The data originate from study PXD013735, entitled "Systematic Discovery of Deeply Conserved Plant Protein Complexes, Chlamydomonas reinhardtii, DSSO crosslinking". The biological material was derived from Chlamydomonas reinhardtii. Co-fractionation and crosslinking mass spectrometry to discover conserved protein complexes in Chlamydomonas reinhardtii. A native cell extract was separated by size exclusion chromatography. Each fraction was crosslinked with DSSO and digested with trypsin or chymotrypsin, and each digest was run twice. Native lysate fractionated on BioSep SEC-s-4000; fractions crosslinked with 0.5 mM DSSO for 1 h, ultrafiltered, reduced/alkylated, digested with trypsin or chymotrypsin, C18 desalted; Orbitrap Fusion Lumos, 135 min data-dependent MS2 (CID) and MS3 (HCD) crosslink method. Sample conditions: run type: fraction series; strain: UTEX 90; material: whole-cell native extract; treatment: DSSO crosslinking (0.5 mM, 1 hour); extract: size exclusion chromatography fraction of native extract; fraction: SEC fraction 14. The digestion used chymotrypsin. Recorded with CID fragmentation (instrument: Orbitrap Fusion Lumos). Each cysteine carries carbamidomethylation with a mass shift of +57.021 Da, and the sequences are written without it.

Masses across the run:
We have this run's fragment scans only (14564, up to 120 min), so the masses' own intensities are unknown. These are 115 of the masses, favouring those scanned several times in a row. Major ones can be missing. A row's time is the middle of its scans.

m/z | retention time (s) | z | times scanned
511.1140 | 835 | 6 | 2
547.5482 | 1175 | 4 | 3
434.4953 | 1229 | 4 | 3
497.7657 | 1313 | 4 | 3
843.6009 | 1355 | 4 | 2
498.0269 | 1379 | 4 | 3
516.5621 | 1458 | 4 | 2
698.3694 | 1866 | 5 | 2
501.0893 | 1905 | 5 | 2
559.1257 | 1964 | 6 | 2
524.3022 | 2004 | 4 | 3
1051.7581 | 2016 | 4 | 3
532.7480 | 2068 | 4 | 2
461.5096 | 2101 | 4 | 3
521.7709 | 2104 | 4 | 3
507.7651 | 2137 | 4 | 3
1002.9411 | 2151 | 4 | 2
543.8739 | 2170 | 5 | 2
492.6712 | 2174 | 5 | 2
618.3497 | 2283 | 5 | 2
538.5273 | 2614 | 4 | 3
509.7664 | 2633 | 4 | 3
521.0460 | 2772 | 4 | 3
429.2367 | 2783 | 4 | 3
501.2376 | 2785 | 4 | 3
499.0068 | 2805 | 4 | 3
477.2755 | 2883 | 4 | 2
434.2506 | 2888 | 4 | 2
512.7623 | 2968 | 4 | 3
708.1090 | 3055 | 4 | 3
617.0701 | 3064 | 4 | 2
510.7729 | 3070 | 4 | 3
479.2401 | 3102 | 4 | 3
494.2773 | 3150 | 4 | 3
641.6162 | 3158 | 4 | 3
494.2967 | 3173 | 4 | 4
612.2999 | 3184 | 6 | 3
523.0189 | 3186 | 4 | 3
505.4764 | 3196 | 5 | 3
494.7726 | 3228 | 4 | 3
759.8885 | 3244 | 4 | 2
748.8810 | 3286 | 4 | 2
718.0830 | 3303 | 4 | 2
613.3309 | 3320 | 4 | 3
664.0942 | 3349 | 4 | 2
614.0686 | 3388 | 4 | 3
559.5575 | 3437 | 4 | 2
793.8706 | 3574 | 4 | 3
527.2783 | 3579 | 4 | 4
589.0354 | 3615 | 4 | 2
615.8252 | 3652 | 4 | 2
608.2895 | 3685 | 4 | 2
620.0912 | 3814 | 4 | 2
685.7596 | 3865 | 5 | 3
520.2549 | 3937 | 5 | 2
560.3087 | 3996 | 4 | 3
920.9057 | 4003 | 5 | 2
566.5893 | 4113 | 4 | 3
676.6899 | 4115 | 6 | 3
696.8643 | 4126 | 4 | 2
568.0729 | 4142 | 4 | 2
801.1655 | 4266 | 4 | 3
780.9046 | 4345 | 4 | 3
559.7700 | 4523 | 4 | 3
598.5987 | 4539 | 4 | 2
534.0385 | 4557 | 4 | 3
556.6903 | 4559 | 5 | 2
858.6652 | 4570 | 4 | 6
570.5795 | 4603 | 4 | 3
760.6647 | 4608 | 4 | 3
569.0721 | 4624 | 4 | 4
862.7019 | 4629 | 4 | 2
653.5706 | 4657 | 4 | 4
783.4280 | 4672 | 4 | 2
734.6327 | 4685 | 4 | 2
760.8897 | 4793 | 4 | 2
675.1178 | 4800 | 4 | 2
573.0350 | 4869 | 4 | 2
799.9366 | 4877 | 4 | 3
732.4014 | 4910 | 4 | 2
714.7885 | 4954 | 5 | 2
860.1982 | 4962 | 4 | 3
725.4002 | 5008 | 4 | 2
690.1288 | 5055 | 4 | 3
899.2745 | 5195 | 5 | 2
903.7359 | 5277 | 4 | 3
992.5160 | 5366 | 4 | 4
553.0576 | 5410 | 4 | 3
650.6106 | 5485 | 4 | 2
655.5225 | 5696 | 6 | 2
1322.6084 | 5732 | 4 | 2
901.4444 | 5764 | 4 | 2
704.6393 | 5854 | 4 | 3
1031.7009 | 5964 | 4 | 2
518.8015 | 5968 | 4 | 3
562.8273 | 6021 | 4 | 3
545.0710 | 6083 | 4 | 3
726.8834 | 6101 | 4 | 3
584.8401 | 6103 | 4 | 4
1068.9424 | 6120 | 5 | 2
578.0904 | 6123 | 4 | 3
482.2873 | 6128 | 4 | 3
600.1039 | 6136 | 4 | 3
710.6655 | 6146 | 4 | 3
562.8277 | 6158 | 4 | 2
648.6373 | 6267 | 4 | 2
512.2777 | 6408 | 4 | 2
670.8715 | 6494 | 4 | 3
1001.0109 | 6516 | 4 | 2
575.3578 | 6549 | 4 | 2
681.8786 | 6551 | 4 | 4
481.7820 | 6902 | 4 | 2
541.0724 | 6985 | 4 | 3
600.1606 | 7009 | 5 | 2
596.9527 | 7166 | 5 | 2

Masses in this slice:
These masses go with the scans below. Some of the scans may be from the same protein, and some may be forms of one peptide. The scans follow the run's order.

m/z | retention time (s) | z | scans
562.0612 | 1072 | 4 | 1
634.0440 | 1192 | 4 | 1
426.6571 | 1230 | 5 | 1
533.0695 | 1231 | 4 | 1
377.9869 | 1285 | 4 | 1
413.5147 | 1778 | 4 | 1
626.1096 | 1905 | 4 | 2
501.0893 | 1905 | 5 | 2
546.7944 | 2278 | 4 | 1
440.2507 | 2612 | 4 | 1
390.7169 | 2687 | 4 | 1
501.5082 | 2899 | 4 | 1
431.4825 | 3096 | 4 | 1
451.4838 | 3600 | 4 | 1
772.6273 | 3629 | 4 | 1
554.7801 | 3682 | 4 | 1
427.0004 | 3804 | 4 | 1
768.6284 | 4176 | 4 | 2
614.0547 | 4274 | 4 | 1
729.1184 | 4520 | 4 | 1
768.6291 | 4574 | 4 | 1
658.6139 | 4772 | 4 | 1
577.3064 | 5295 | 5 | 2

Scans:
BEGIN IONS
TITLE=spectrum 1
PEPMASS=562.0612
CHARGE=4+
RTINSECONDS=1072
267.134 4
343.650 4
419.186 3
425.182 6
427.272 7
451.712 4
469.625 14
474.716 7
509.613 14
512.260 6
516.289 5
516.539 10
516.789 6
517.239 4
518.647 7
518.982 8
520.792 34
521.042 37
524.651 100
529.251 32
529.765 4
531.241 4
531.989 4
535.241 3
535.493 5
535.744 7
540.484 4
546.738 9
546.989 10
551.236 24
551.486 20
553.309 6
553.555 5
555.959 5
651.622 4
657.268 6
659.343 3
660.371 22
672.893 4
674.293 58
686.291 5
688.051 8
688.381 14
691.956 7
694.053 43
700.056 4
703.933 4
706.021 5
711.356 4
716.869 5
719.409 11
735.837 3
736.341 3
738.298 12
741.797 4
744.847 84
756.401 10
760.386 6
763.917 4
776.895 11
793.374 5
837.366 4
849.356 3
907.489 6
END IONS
Peak identities: 524.651: y13+++, 674.293: b6, 694.053: b18+++, 660.371: b17+++, 509.613: b13+++, 719.409: y6, 657.268: b6-NH3, 267.134: y2, 672.893: y11++, 763.917: b13++
Candidates:
* CGNKVDVKNRQVKPKQVTF: 90%
From: GTP-binding nuclear protein (CHLRE_03g191050v5, A8IRX5)

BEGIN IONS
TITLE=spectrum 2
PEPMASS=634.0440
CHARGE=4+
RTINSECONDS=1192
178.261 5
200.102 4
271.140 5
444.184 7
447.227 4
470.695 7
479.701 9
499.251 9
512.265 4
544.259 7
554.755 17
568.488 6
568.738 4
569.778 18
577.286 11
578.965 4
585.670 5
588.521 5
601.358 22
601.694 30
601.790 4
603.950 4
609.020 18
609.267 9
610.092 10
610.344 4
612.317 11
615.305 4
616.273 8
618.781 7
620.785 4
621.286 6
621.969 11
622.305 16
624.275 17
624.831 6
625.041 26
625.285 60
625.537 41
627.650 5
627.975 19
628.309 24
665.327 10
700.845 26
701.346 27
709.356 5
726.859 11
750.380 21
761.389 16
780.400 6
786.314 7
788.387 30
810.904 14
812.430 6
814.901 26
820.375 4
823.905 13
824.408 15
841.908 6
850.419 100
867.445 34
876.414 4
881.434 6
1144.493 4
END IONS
Peak identities: 788.387: y15++, 701.346: y13-NH3++ 13C, 700.845: y13-NH3++, 814.901: y16-H2O++, 824.408: y16++ 13C, 823.905: y16++, 479.701: b10++, 444.184: b9++, 470.695: b10-H2O++, 786.314: b8, 709.356: y13++
Candidates:
* NRDGGDGNTASAPQPKKEAAEGESF: 60%
From: Fungal lipase-type domain-containing protein (CHLRE_09g390615v5, A0A2K3DE56), if the peptide is right

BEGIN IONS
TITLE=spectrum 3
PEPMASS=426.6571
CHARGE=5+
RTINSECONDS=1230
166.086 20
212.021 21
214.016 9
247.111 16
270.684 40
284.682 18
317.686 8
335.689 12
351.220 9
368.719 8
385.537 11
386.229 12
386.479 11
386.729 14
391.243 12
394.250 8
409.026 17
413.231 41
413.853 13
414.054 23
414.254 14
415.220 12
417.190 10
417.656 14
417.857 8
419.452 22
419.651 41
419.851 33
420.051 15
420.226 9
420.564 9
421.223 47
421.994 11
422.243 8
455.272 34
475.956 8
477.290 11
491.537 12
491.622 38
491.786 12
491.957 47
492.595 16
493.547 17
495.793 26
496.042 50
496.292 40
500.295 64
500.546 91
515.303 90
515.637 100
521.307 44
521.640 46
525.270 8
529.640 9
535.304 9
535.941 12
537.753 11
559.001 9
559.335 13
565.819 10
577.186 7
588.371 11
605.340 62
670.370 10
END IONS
Peak identities: 521.640: y15+++ 13C, 521.307: y15+++, 455.272: b4, 284.682: b5++, 559.335: y16+++ 13C, 588.371: y5, 559.001: y16+++
Candidates:
* VRQAINSGKPKPPPATKNIL: 60%
From: Uncharacterized protein (CHLRE_01g028850v5, A8HQC6), if the peptide is right

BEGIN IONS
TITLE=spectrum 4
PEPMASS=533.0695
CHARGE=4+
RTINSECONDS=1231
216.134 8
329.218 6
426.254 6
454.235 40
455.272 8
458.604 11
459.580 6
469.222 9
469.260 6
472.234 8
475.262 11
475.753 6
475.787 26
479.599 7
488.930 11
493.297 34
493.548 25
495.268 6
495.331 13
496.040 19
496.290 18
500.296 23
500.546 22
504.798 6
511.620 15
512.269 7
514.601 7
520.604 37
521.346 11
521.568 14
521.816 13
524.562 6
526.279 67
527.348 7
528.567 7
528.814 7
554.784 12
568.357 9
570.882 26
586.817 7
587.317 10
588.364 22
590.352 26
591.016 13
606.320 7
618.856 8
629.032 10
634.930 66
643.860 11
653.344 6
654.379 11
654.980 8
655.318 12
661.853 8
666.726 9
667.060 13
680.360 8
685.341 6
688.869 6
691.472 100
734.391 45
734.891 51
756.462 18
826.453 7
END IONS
Peak identities: 590.352: b11++, 475.787: y9++, 756.462: y7, 591.016: b17+++, 667.060: b19+++ 13C, 458.604: b13+++, 629.032: b18+++, 568.357: b5, 666.726: b19+++, 455.272: b4, 528.814: precursor-NH3++++, 528.567: precursor-H2O++++, 826.453: b8, 469.260: b9-NH3++, 426.254: b12+++
Candidates:
* VRQAINSGKPKPPPATKNIL: 99%
From: Uncharacterized protein (CHLRE_01g028850v5, A8HQC6)

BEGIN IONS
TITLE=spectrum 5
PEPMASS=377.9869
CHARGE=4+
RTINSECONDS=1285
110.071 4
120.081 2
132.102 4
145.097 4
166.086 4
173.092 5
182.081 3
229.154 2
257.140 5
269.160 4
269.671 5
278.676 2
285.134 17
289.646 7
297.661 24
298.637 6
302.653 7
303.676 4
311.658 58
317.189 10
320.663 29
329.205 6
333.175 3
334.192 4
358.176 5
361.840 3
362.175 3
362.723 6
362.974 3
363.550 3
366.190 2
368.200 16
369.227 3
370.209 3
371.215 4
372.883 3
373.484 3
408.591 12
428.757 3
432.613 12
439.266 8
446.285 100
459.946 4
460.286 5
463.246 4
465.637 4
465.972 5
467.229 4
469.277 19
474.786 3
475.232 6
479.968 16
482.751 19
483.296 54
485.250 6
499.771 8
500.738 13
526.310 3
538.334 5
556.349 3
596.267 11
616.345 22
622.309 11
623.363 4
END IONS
Peak identities: 446.285: y12+++, 479.968: y13+++, 408.591: y11+++, 173.092: b2, 334.192: y6-NH3++, 459.946: b13+++, 145.097: a2, 132.102: y1, 373.484: precursor-H2O++++, 556.349: y5, 278.676: y5++
Candidates:
* ATIARLAKQPAQKL: 90%
From: Uncharacterized protein (CHLRE_06g272850v5, A8HVP7)

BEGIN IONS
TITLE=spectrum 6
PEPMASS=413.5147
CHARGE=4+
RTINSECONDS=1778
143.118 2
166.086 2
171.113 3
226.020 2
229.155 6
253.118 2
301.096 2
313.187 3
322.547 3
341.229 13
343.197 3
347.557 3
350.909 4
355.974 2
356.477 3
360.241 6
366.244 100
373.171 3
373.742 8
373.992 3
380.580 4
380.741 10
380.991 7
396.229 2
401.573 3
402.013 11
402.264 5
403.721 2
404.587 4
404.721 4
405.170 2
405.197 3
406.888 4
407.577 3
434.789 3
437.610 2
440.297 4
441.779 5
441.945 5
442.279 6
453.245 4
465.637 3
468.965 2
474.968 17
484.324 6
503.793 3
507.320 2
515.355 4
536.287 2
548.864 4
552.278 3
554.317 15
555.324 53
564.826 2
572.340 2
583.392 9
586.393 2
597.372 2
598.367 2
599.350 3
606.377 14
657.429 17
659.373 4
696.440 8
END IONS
Peak identities: 366.244: y10+++, 555.324: b5, 474.968: b13+++, 606.377: y11++, 341.229: b3, 583.392: y5, 442.279: int(SVVR), 229.155: y2, 484.324: y4, 441.945: b12+++, 441.779: b8++, 548.864: y10++, 440.297: b4, 404.587: y11+++, 507.320: b14+++, 597.372: y11-H2O++, 437.610: y12+++
Candidates:
* RALVDAKKSVVRVPL: 99%
From: Uncharacterized protein (CHLRE_16g659950v5, A8J8M5)

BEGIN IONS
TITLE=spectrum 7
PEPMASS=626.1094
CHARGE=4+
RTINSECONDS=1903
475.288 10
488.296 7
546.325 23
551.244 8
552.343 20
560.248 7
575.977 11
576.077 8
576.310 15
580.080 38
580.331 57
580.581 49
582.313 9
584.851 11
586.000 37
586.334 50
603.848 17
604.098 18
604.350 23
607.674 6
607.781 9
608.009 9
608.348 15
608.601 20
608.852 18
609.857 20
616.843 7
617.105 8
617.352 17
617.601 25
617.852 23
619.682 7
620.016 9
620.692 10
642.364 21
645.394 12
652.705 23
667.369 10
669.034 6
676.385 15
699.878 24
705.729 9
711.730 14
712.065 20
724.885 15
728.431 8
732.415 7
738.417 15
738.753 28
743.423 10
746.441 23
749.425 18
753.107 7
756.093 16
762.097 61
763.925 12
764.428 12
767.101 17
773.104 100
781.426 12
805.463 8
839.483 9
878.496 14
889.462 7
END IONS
Peak identities: 773.104: y22+++, 762.097: b22+++, 580.331: y22++++ 13C, 586.334: b16+++ 13C, 580.581: y22++++ 13C2, 580.080: y22++++, 586.000: b16+++, 738.753: b21+++ 13C, 699.878: b13++, 652.705: b18+++, 546.325: y6, 746.441: y8, 642.364: b12++, 608.601: y23++++ 13C, 609.857: y12++, 712.065: y20+++ 13C, 552.343: y11++, 608.852: y23++++ 13C2, 749.425: y21+++, 724.885: y14++, 738.417: b21+++, 608.348: y23++++, 676.385: b19+++, 711.730: y20+++, 878.496: b16++, 764.428: b14++ 13C, 781.426: y15++, 645.394: y7, 763.925: b14++, 584.851: b11++, 475.288: y5, 667.369: y13++, 620.016: b17+++ 13C, 728.431: y8-H2O, 488.296: y10++, 889.462: y17++, 619.682: b17+++, 669.034: y19+++
Candidates:
* AIAIKKVSELDDDKTKTVASVAKA: 99%
From: Uncharacterized protein (CHLRE_06g272850v5, A8HVP7)

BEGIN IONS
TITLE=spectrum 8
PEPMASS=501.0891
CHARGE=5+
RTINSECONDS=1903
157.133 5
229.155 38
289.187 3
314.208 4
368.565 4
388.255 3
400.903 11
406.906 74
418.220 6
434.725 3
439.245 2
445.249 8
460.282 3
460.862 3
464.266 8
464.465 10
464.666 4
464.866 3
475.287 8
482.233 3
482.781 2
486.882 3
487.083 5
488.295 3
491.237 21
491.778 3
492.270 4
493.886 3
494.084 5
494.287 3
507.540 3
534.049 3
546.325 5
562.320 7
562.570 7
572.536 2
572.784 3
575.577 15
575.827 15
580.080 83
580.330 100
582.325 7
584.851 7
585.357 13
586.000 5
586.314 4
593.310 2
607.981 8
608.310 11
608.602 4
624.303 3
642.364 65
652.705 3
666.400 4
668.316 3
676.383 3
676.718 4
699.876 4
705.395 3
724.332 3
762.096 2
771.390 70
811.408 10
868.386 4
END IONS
The same neutral mass as scan 7, at another charge and at about the same time. Recurring here: that scan's b13++, b16+++, b18+++, b19+++, b22+++, y5, y6 and y10++.
Peak identities: 406.906: y12+++, 642.364: b12++, 464.465: y22^5 13C, 445.249: y13+++, 475.287: y5, 464.266: y22^5, 584.851: b11++, 157.133: a2, 487.083: y23^5 13C, 586.000: b16+++, 546.325: y6, 676.718: b19+++ 13C, 699.876: b13++, 464.666: y22^5 13C2, 368.565: y11+++, 486.882: y23^5, 488.295: y10++, 676.383: b19+++, 705.395: b20+++, 464.866: y22^5 13C3, 388.255: y4, 289.187: y3, 652.705: b18+++, 593.310: y17+++, 762.096: b22+++
Candidates:
* AIAIKKVSELDDDKTKTVASVAKA: 90%
From: Uncharacterized protein (CHLRE_06g272850v5, A8HVP7)

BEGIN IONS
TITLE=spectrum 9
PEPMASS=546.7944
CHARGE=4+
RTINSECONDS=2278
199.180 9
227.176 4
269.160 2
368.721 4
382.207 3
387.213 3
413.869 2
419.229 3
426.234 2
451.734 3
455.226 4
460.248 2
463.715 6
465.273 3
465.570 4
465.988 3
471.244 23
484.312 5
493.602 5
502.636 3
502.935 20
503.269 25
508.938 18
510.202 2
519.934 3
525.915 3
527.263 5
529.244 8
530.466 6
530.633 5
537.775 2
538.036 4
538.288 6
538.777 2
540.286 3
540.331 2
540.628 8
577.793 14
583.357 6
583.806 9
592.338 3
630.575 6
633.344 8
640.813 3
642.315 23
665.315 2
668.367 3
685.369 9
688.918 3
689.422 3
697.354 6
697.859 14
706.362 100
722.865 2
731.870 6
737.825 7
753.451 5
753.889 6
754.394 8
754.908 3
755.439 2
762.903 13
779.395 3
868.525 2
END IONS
Peak identities: 697.859: y12++, 583.806: y10++, 633.344: y11++, 527.263: y9++, 465.570: y12+++, 368.721: y6++, 668.367: b18+++, 451.734: b8-NH3++, 387.213: b7-NH3++, 779.395: y13++, 519.934: y13+++, 426.234: y7++, 460.248: b8++
Candidates:
* KKIGEAYEVLSDDNKKAIY: 90%
From: Chloroplast DnaJ-like protein 1 (CDJ1, Q66YD3)

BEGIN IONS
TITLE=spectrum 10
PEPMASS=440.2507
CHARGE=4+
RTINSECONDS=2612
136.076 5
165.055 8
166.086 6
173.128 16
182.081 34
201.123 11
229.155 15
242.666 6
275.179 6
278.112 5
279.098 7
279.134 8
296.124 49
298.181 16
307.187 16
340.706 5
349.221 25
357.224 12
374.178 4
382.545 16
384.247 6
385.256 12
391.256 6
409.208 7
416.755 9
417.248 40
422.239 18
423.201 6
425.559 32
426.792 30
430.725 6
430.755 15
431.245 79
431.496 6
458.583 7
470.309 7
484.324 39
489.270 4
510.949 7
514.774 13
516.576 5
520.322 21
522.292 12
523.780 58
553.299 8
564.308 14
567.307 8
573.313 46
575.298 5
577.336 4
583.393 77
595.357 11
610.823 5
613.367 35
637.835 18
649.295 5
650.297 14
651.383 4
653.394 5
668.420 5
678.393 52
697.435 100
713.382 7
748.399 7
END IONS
Peak identities: 523.780: b9++, 573.313: b10++, 484.324: y4, 613.367: y5, 425.559: b11+++, 637.835: b11++, 382.545: b10+++, 298.181: y5-H2O++, 307.187: y5++, 229.155: y2, 564.308: b10-H2O++, 514.774: b9-H2O++, 385.256: y3, 595.357: y5-H2O, 458.583: b12+++, 242.666: y4++, 136.076: imm(Y)
Candidates:
* EKKYEPTIGVEVRPL: 90%
From: GTP-binding nuclear protein (CHLRE_03g191050v5, A8IRX5)

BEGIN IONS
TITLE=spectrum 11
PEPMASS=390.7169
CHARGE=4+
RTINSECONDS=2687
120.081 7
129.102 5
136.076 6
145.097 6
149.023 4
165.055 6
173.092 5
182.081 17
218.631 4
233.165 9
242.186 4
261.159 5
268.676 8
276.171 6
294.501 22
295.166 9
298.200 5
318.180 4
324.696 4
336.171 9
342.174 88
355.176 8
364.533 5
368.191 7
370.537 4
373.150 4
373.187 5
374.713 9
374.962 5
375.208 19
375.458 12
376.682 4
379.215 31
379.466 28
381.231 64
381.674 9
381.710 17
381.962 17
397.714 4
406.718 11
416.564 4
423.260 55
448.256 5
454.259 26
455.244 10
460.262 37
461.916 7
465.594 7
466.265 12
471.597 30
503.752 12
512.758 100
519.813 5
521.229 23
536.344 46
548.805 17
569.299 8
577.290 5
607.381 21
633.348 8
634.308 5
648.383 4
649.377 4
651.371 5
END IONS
Peak identities: 512.758: b9++, 342.174: b9+++, 423.260: y3, 536.344: y4, 460.262: b12+++, 471.597: y12+++, 548.805: y9++, 182.081: y1, 503.752: b9-H2O++, 406.718: b7++, 455.244: b8++, 374.713: y6++, 295.166: y2, 633.348: b11++, 268.676: y4++, 569.299: b10++, 120.081: imm(F), 136.076: imm(Y), 276.171: b2, 651.371: y5, 242.186: int(IK), 397.714: b7-H2O++
Candidates:
* FKTSGKYPDIKLY: 99%
From: Uncharacterized protein (CHLRE_01g028850v5, A8HQC6)

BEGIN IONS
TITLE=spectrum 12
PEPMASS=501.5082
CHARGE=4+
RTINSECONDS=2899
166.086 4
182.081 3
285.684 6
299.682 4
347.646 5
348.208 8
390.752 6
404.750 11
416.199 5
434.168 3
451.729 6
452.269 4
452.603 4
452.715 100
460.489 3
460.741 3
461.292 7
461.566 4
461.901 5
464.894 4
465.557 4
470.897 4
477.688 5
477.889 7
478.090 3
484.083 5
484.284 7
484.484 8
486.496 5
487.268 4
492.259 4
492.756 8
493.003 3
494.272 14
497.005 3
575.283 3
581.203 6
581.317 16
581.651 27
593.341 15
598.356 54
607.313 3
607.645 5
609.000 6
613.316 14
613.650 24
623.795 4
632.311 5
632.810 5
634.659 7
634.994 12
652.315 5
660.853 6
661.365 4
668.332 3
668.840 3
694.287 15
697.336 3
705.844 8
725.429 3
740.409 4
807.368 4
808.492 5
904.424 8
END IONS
Peak identities: 581.651: y16+++ 13C, 613.650: b17+++ 13C, 581.317: y16+++, 593.341: y5, 494.272: y4, 613.316: b17+++, 634.994: y17+++ 13C, 705.844: b13++, 634.659: y17+++, 632.810: b12++ 13C, 632.311: b12++, 470.897: b13+++, 740.409: y6, 623.795: b12-NH3++, 166.086: y1, 697.336: b13-NH3++, 497.005: precursor-H2O++++, 575.283: b11++
Candidates:
* TCSRGSTKTLGNFVRATF: 90%
From: Small ribosomal subunit protein uS5 (CHLRE_01g039250v5, A0A2K3E794)

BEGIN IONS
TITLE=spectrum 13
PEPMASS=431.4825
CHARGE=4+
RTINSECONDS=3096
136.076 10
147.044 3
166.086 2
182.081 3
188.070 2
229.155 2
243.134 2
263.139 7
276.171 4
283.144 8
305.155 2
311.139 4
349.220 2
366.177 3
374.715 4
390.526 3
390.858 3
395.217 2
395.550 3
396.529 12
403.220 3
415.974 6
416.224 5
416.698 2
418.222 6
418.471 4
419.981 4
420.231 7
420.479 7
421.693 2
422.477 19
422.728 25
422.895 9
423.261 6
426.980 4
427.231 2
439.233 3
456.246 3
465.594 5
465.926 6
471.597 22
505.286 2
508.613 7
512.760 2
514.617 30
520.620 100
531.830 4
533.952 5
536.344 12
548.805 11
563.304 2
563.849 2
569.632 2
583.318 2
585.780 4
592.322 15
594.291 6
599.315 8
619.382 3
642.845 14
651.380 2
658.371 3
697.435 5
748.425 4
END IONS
Relative to scan 11, the neutral mass is about 163.06 Da heavier. Recurring here: scan 11's y1, y3, y4, y6++, y9++ and y12+++. Shifted by that mass, divided by the ion's charge: scan 11's b2 to 439.233 (b3 here), b9++ to 594.291 (b10++ here), b9+++ to 396.529 (b10+++ here), b12+++ to 514.617 (b13+++ here).
Peak identities: 520.620: y13+++, 514.617: b13+++, 471.597: y12+++, 592.322: y10++, 642.845: y11++, 396.529: b10+++, 536.344: y4, 548.805: y9++, 136.076: imm(Y), 283.144: a2, 423.261: y3, 594.291: b10++, 426.980: precursor-H2O++++, 311.139: b2, 276.171: int(FK), 585.780: b10-NH3++, 374.715: y6++, 748.425: y6, 182.081: y1, 439.233: b3, 456.246: y7++, 395.550: y10+++ 13C, 395.217: y10+++, 305.155: b5-H2O++, 427.231: precursor-NH3++++, 583.318: y10-H2O++
Candidates:
* YFKTSGKYPDIKLY: 99%
From: Uncharacterized protein (CHLRE_01g028850v5, A8HQC6)

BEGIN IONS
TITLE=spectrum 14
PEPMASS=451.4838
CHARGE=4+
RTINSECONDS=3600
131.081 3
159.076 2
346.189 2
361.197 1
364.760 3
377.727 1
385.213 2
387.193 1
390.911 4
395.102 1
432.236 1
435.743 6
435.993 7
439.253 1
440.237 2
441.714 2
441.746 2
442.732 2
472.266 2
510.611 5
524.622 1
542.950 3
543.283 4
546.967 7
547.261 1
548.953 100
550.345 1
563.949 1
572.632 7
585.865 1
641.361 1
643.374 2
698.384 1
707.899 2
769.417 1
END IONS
Peak identities: 548.953: y14+++, 572.632: y15+++, 510.611: y13+++, 390.911: y10+++, 364.760: y6++, 131.081: a2, 159.076: b2, 707.899: y12++, 472.266: y12+++, 643.374: y11++, 550.345: y9++, 585.865: y10++
Candidates:
* SADDEDAELEKRLAKL: 99%
From: YdbS-like PH domain-containing protein (CHLRE_08g358540v5, A0A2K3DG80)

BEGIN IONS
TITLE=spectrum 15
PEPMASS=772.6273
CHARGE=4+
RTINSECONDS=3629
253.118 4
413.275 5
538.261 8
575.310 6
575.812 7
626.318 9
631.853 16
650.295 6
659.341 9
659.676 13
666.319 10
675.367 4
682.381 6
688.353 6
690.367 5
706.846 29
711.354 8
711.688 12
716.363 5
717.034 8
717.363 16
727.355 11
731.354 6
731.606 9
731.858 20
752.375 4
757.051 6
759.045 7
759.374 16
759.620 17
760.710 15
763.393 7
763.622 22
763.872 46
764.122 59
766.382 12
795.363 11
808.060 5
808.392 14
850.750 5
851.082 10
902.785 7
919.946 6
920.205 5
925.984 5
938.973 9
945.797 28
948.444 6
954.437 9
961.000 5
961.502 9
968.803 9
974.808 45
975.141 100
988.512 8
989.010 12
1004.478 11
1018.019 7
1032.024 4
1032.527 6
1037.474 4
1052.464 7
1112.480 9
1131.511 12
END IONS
Peak identities: 975.141: b25+++ 13C, 974.808: b25+++, 945.797: b24+++, 659.676: b17+++ 13C, 989.010: b17++ 13C, 795.363: y6, 851.082: b22+++ 13C, 666.319: y5, 1112.480: y9, 626.318: b16+++, 938.973: b16++, 659.341: b17+++, 954.437: y24+++, 988.512: b17++, 538.261: y4, 902.785: b23+++, 1032.527: b18++ 13C, 688.353: b18+++, 850.750: b22+++, 808.060: b21+++, 1032.024: b18++, 253.118: y2
Candidates:
* IIAM[+15.9949]KEALETDELM[+15.9949]QKVSTEEQRESF: 90%
From: Uncharacterized protein (CHLRE_10g439900v5, A0A2K3DAF7)

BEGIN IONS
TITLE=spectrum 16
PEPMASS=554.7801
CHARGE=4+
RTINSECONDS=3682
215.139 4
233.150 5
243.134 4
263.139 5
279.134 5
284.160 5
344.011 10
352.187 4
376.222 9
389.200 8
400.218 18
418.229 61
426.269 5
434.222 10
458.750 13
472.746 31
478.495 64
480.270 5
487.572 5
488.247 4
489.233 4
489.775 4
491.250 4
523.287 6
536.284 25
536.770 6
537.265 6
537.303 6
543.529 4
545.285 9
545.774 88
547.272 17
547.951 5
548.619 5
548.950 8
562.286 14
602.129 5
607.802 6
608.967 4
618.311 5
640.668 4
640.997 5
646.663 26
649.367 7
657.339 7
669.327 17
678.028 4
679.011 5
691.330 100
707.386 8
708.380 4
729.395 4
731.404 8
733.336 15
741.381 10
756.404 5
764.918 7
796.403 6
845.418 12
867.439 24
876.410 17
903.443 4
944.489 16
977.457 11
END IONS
Peak identities: 646.663: b16+++, 657.339: b11++, 607.802: b10++, 487.572: b12+++, 279.134: y2, 756.404: y6, 679.011: b17+++, 491.250: b8-NH3++, 608.967: b15+++, 903.443: y7
Candidates:
* KLRQELDDESVM[+15.9949]NLHIPY: 60%
From: Calcium uniporter protein C-terminal domain-containing protein (CHLRE_17g729200v5, A0A2K3CQU7), if the peptide is right

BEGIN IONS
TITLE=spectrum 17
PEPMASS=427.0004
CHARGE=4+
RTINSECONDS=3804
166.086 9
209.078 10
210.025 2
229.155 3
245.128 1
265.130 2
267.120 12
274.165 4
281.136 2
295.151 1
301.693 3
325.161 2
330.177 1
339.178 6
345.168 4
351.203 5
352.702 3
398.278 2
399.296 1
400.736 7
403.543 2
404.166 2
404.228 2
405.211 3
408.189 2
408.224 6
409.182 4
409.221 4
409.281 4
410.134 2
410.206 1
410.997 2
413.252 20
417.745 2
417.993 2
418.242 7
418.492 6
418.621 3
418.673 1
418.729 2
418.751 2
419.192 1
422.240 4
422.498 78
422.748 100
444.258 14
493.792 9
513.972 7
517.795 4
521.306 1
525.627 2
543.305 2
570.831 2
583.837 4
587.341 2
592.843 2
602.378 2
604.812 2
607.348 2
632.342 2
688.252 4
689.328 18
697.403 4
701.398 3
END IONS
Peak identities: 422.748: precursor-NH3++++, 422.498: precursor-H2O++++, 444.258: b8++, 166.086: y1, 493.792: b9++, 513.972: b14+++, 400.736: y7-H2O++, 351.203: y6-H2O++, 697.403: b13-H2O++, 422.240: y3, 583.837: b11-H2O++, 405.211: y3-NH3, 301.693: b5++, 701.398: y6-H2O, 404.228: y3-H2O, 592.843: b11++, 543.305: y10-H2O++, 602.378: b5, 607.348: y11-H2O++, 521.306: y4
Candidates:
* GLRFKGLDVPTVQKF: 90%
From: Uncharacterized protein (CHLRE_06g272850v5, A8HVP7)

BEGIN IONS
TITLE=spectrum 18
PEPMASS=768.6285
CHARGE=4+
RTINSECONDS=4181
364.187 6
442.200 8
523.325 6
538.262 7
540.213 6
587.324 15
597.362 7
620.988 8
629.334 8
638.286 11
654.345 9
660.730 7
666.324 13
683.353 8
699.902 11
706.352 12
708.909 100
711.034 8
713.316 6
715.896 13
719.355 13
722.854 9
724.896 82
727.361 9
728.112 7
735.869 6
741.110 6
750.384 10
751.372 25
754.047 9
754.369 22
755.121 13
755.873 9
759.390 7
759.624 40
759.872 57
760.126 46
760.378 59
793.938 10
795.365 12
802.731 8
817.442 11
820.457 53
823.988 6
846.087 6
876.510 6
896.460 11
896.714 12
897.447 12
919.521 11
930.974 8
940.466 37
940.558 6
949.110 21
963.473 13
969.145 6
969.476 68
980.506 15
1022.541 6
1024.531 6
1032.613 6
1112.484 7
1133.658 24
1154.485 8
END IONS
Peak identities: 969.476: b25+++, 940.466: b24+++, 949.110: y24+++, 980.506: b17++, 666.324: y5, 795.365: y6, 897.447: b23+++, 930.974: b16++, 620.988: b16+++, 802.731: b21+++, 1112.484: y9, 538.262: y4
Candidates:
* IIAMKEALETDELM[+15.9949]QKVSTEEQRESF: 45%
* IIAM[+15.9949]KEALETDELMQKVSTEEQRESF: 40%
From: Uncharacterized protein (CHLRE_10g439900v5, A0A2K3DAF7)

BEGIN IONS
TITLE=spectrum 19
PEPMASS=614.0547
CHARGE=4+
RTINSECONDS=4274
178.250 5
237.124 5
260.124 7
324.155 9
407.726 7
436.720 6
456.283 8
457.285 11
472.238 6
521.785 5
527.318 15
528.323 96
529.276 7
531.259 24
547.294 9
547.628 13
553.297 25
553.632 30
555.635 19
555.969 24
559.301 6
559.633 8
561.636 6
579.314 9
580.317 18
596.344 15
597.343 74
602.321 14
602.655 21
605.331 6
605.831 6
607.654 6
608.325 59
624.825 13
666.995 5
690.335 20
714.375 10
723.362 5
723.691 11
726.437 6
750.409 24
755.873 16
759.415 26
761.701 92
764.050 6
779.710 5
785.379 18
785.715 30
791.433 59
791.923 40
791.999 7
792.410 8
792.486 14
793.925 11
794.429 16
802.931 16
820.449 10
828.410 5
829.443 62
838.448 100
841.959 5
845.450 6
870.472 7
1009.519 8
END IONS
Peak identities: 761.701: y19+++, 785.715: y20+++ 13C, 690.335: y17+++, 785.379: y20+++, 755.873: y12++, 624.825: y10++, 723.691: y18+++ 13C, 472.238: b9++, 436.720: b8++, 723.362: y18+++
Candidates:
* VADVACKQAFDWPDKPKPSFF: 90%
From: SRCR domain-containing protein (CHLRE_10g458800v5, A8I0W3)

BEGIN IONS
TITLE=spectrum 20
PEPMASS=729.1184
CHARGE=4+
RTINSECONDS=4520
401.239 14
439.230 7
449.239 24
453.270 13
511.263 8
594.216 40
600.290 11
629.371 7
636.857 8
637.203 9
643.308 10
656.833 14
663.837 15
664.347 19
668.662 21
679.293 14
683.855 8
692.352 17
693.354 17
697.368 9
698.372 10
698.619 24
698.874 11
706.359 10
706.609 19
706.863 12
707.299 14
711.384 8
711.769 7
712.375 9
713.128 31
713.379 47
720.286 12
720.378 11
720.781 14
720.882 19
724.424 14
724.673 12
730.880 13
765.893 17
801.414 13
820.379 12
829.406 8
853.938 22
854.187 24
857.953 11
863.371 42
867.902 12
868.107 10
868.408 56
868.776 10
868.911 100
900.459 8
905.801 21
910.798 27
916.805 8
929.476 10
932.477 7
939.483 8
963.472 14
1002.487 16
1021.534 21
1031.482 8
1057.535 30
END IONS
Peak identities: 713.379: precursor-CH4SO++++ 13C, 713.128: precursor-CH4SO++++, 1021.534: y9, 765.893: y16++, 801.414: y17++, 857.953: y18++, 643.308: b8, 511.263: y9++
Candidates:
* GVDASAAAPVAM[+15.9949]AAIAAPGAAAAPAVEEKTTF: 60%
From: Uncharacterized protein (CHLRE_13g581650v5, A0A2K3D0E8), if the peptide is right

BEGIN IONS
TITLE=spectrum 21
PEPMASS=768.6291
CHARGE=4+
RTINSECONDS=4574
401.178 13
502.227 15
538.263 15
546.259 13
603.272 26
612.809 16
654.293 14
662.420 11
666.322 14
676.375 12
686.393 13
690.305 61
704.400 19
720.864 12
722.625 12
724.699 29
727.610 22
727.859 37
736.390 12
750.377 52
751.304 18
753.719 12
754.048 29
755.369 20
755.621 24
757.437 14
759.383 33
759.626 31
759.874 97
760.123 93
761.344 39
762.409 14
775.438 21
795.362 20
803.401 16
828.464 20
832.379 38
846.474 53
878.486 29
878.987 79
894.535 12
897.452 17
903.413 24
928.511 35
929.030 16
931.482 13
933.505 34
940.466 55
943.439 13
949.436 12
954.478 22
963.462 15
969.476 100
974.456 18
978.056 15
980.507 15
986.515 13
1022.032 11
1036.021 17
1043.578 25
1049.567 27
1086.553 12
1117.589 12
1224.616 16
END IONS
Relative to scan 15, this peptide measures about 15.99 Da lighter. The peaks in common include that scan's y4, y5 and y6. Moved by the same mass, divided by the ion's charge: scan 15's b17++ to 980.507, b23+++ to 897.452, b24+++ to 940.466, b25+++ to 969.476.
Peak identities: 969.476: b25+++, 940.466: b24+++, 795.362: y6, 897.452: b23+++, 980.507: b17++, 538.263: y4, 666.322: y5, 757.437: b7, 686.393: b6, 720.864: b13-NH3++
Candidates:
* IIAMKEALETDELM[+15.9949]QKVSTEEQRESF: 90%
From: Uncharacterized protein (CHLRE_10g439900v5, A0A2K3DAF7)

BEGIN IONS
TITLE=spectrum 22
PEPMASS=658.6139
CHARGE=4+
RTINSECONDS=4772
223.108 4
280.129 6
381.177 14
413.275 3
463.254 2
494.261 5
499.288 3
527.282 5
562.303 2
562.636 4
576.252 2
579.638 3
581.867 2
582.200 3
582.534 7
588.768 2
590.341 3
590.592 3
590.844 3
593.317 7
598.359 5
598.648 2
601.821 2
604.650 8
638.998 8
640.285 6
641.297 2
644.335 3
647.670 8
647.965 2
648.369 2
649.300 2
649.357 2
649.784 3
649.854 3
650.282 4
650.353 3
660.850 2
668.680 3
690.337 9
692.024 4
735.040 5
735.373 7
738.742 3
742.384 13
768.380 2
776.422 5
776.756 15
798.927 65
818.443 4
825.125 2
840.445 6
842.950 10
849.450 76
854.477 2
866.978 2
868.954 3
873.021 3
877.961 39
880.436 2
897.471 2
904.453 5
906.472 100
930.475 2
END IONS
Peak identities: 280.129: b5++, 590.592: y20++++ 13C, 590.844: y20++++ 13C2, 590.341: y20++++, 648.369: y6, 866.978: y15++, 825.125: y21+++
Candidates:
* SADERKLVEELKELQSKTKVGPF: 60%
From: Chloroplast DnaJ-like protein 1 (CDJ1, Q66YD3), if the peptide is right

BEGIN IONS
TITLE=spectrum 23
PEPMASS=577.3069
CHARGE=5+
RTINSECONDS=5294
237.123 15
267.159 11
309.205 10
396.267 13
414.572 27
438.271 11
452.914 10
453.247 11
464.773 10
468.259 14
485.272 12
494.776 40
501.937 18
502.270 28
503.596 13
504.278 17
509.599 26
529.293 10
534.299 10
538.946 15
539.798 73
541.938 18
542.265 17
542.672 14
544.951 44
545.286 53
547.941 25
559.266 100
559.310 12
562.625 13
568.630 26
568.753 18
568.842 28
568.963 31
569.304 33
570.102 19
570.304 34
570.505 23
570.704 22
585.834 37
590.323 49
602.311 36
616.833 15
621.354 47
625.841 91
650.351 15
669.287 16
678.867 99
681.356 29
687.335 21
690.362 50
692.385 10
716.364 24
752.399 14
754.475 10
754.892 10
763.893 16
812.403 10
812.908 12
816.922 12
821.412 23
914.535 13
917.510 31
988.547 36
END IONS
Peak identities: 678.867: b14++, 625.841: y11++, 539.798: y9++, 545.286: b16+++ 13C, 690.362: y12++, 590.323: y10++, 621.354: b13++, 544.951: b16+++, 585.834: b12++, 602.311: b18+++, 568.963: b17+++ 13C, 681.356: y12-H2O++, 502.270: b15+++ 13C, 414.572: b13+++, 568.630: b17+++, 509.599: y13+++, 547.941: y14+++, 821.412: y14++, 501.937: b15+++, 763.893: y13++, 616.833: y11-H2O++, 752.399: b15++, 816.922: b16++, 812.908: y14-H2O++ 13C, 453.247: b14+++ 13C, 464.773: b10++, 529.293: b11++, 452.914: b14+++, 754.892: y13-H2O++, 812.403: y14-H2O++
Candidates:
* HGLPPGVKAAELADFEATGVEDVIKRY: 90%
From: Uncharacterized protein (CHLRE_10g439900v5, A0A2K3DAF7)

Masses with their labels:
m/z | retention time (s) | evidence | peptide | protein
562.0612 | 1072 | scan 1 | CGNKVDVKNRQVKPKQVTF | GTP-binding nuclear protein (A8IRX5)
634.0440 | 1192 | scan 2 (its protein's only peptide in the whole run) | NRDGGDGNTASAPQPKKEAAEGESF (uncertain) | Fungal lipase-type domain-containing protein (A0A2K3DE56), if the peptide is right (rests on one peptide)
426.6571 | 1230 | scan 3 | VRQAINSGKPKPPPATKNIL (uncertain) | Uncharacterized protein (A8HQC6), if the peptide is right
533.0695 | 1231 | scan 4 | VRQAINSGKPKPPPATKNIL | Uncharacterized protein (A8HQC6)
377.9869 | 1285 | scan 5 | ATIARLAKQPAQKL | Uncharacterized protein (A8HVP7)
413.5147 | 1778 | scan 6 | RALVDAKKSVVRVPL | Uncharacterized protein (A8J8M5)
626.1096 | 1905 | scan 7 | AIAIKKVSELDDDKTKTVASVAKA | Uncharacterized protein (A8HVP7)
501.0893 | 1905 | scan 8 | AIAIKKVSELDDDKTKTVASVAKA | Uncharacterized protein (A8HVP7)
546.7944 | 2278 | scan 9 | KKIGEAYEVLSDDNKKAIY | CDJ1
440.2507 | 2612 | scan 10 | EKKYEPTIGVEVRPL | GTP-binding nuclear protein (A8IRX5)
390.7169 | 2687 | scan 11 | FKTSGKYPDIKLY | Uncharacterized protein (A8HQC6)
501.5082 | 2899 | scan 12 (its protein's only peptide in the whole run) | TCSRGSTKTLGNFVRATF | Small ribosomal subunit protein uS5 (A0A2K3E794) (rests on one peptide)
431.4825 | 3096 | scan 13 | YFKTSGKYPDIKLY | Uncharacterized protein (A8HQC6)
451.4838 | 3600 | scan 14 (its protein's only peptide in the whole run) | SADDEDAELEKRLAKL | YdbS-like PH domain-containing protein (A0A2K3DG80) (rests on one peptide)
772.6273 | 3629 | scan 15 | IIAM[+15.9949]KEALETDELM[+15.9949]QKVSTEEQRESF | Uncharacterized protein (A0A2K3DAF7)
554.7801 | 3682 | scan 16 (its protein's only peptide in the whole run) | KLRQELDDESVM[+15.9949]NLHIPY (uncertain) | Calcium uniporter protein C-terminal domain-containing protein (A0A2K3CQU7), if the peptide is right (rests on one peptide)
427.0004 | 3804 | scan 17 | GLRFKGLDVPTVQKF | Uncharacterized protein (A8HVP7)
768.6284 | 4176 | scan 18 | IIAMKEALETDELM[+15.9949]QKVSTEEQRESF (site uncertain) | Uncharacterized protein (A0A2K3DAF7)
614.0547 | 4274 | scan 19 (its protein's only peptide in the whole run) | VADVACKQAFDWPDKPKPSFF | SRCR domain-containing protein (A8I0W3) (rests on one peptide)
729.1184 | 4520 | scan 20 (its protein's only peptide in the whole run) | GVDASAAAPVAM[+15.9949]AAIAAPGAAAAPAVEEKTTF (uncertain) | Uncharacterized protein (A0A2K3D0E8), if the peptide is right (rests on one peptide)
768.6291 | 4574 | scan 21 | IIAMKEALETDELM[+15.9949]QKVSTEEQRESF | Uncharacterized protein (A0A2K3DAF7)
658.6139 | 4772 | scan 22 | SADERKLVEELKELQSKTKVGPF (uncertain) | CDJ1, if the peptide is right
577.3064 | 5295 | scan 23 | HGLPPGVKAAELADFEATGVEDVIKRY | Uncharacterized protein (A0A2K3DAF7)

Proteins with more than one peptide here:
- Scans 1 and 10: 2 peptides of GTP-binding nuclear protein (CHLRE_03g191050v5, A8IRX5). These scans cover residues 40-54 and 124-142 of its 223 residues.
- Scans 4, 11 and 13: 3 peptides of Uncharacterized protein (CHLRE_01g028850v5, A8HQC6). These scans cover residues 101-120 and 144-157 of its 176 residues. Scan 3 may belong here too.
- Scans 5, 7, 8 and 17: 3 peptides of Uncharacterized protein (CHLRE_06g272850v5, A8HVP7). These scans cover residues 60-74, 187-200 and 212-235 of its 235 residues.
- Scans 15, 18, 21 and 23: 2 peptides of Uncharacterized protein (CHLRE_10g439900v5, A0A2K3DAF7). These scans cover residues 499-525 and 765-790 of its 1124 residues.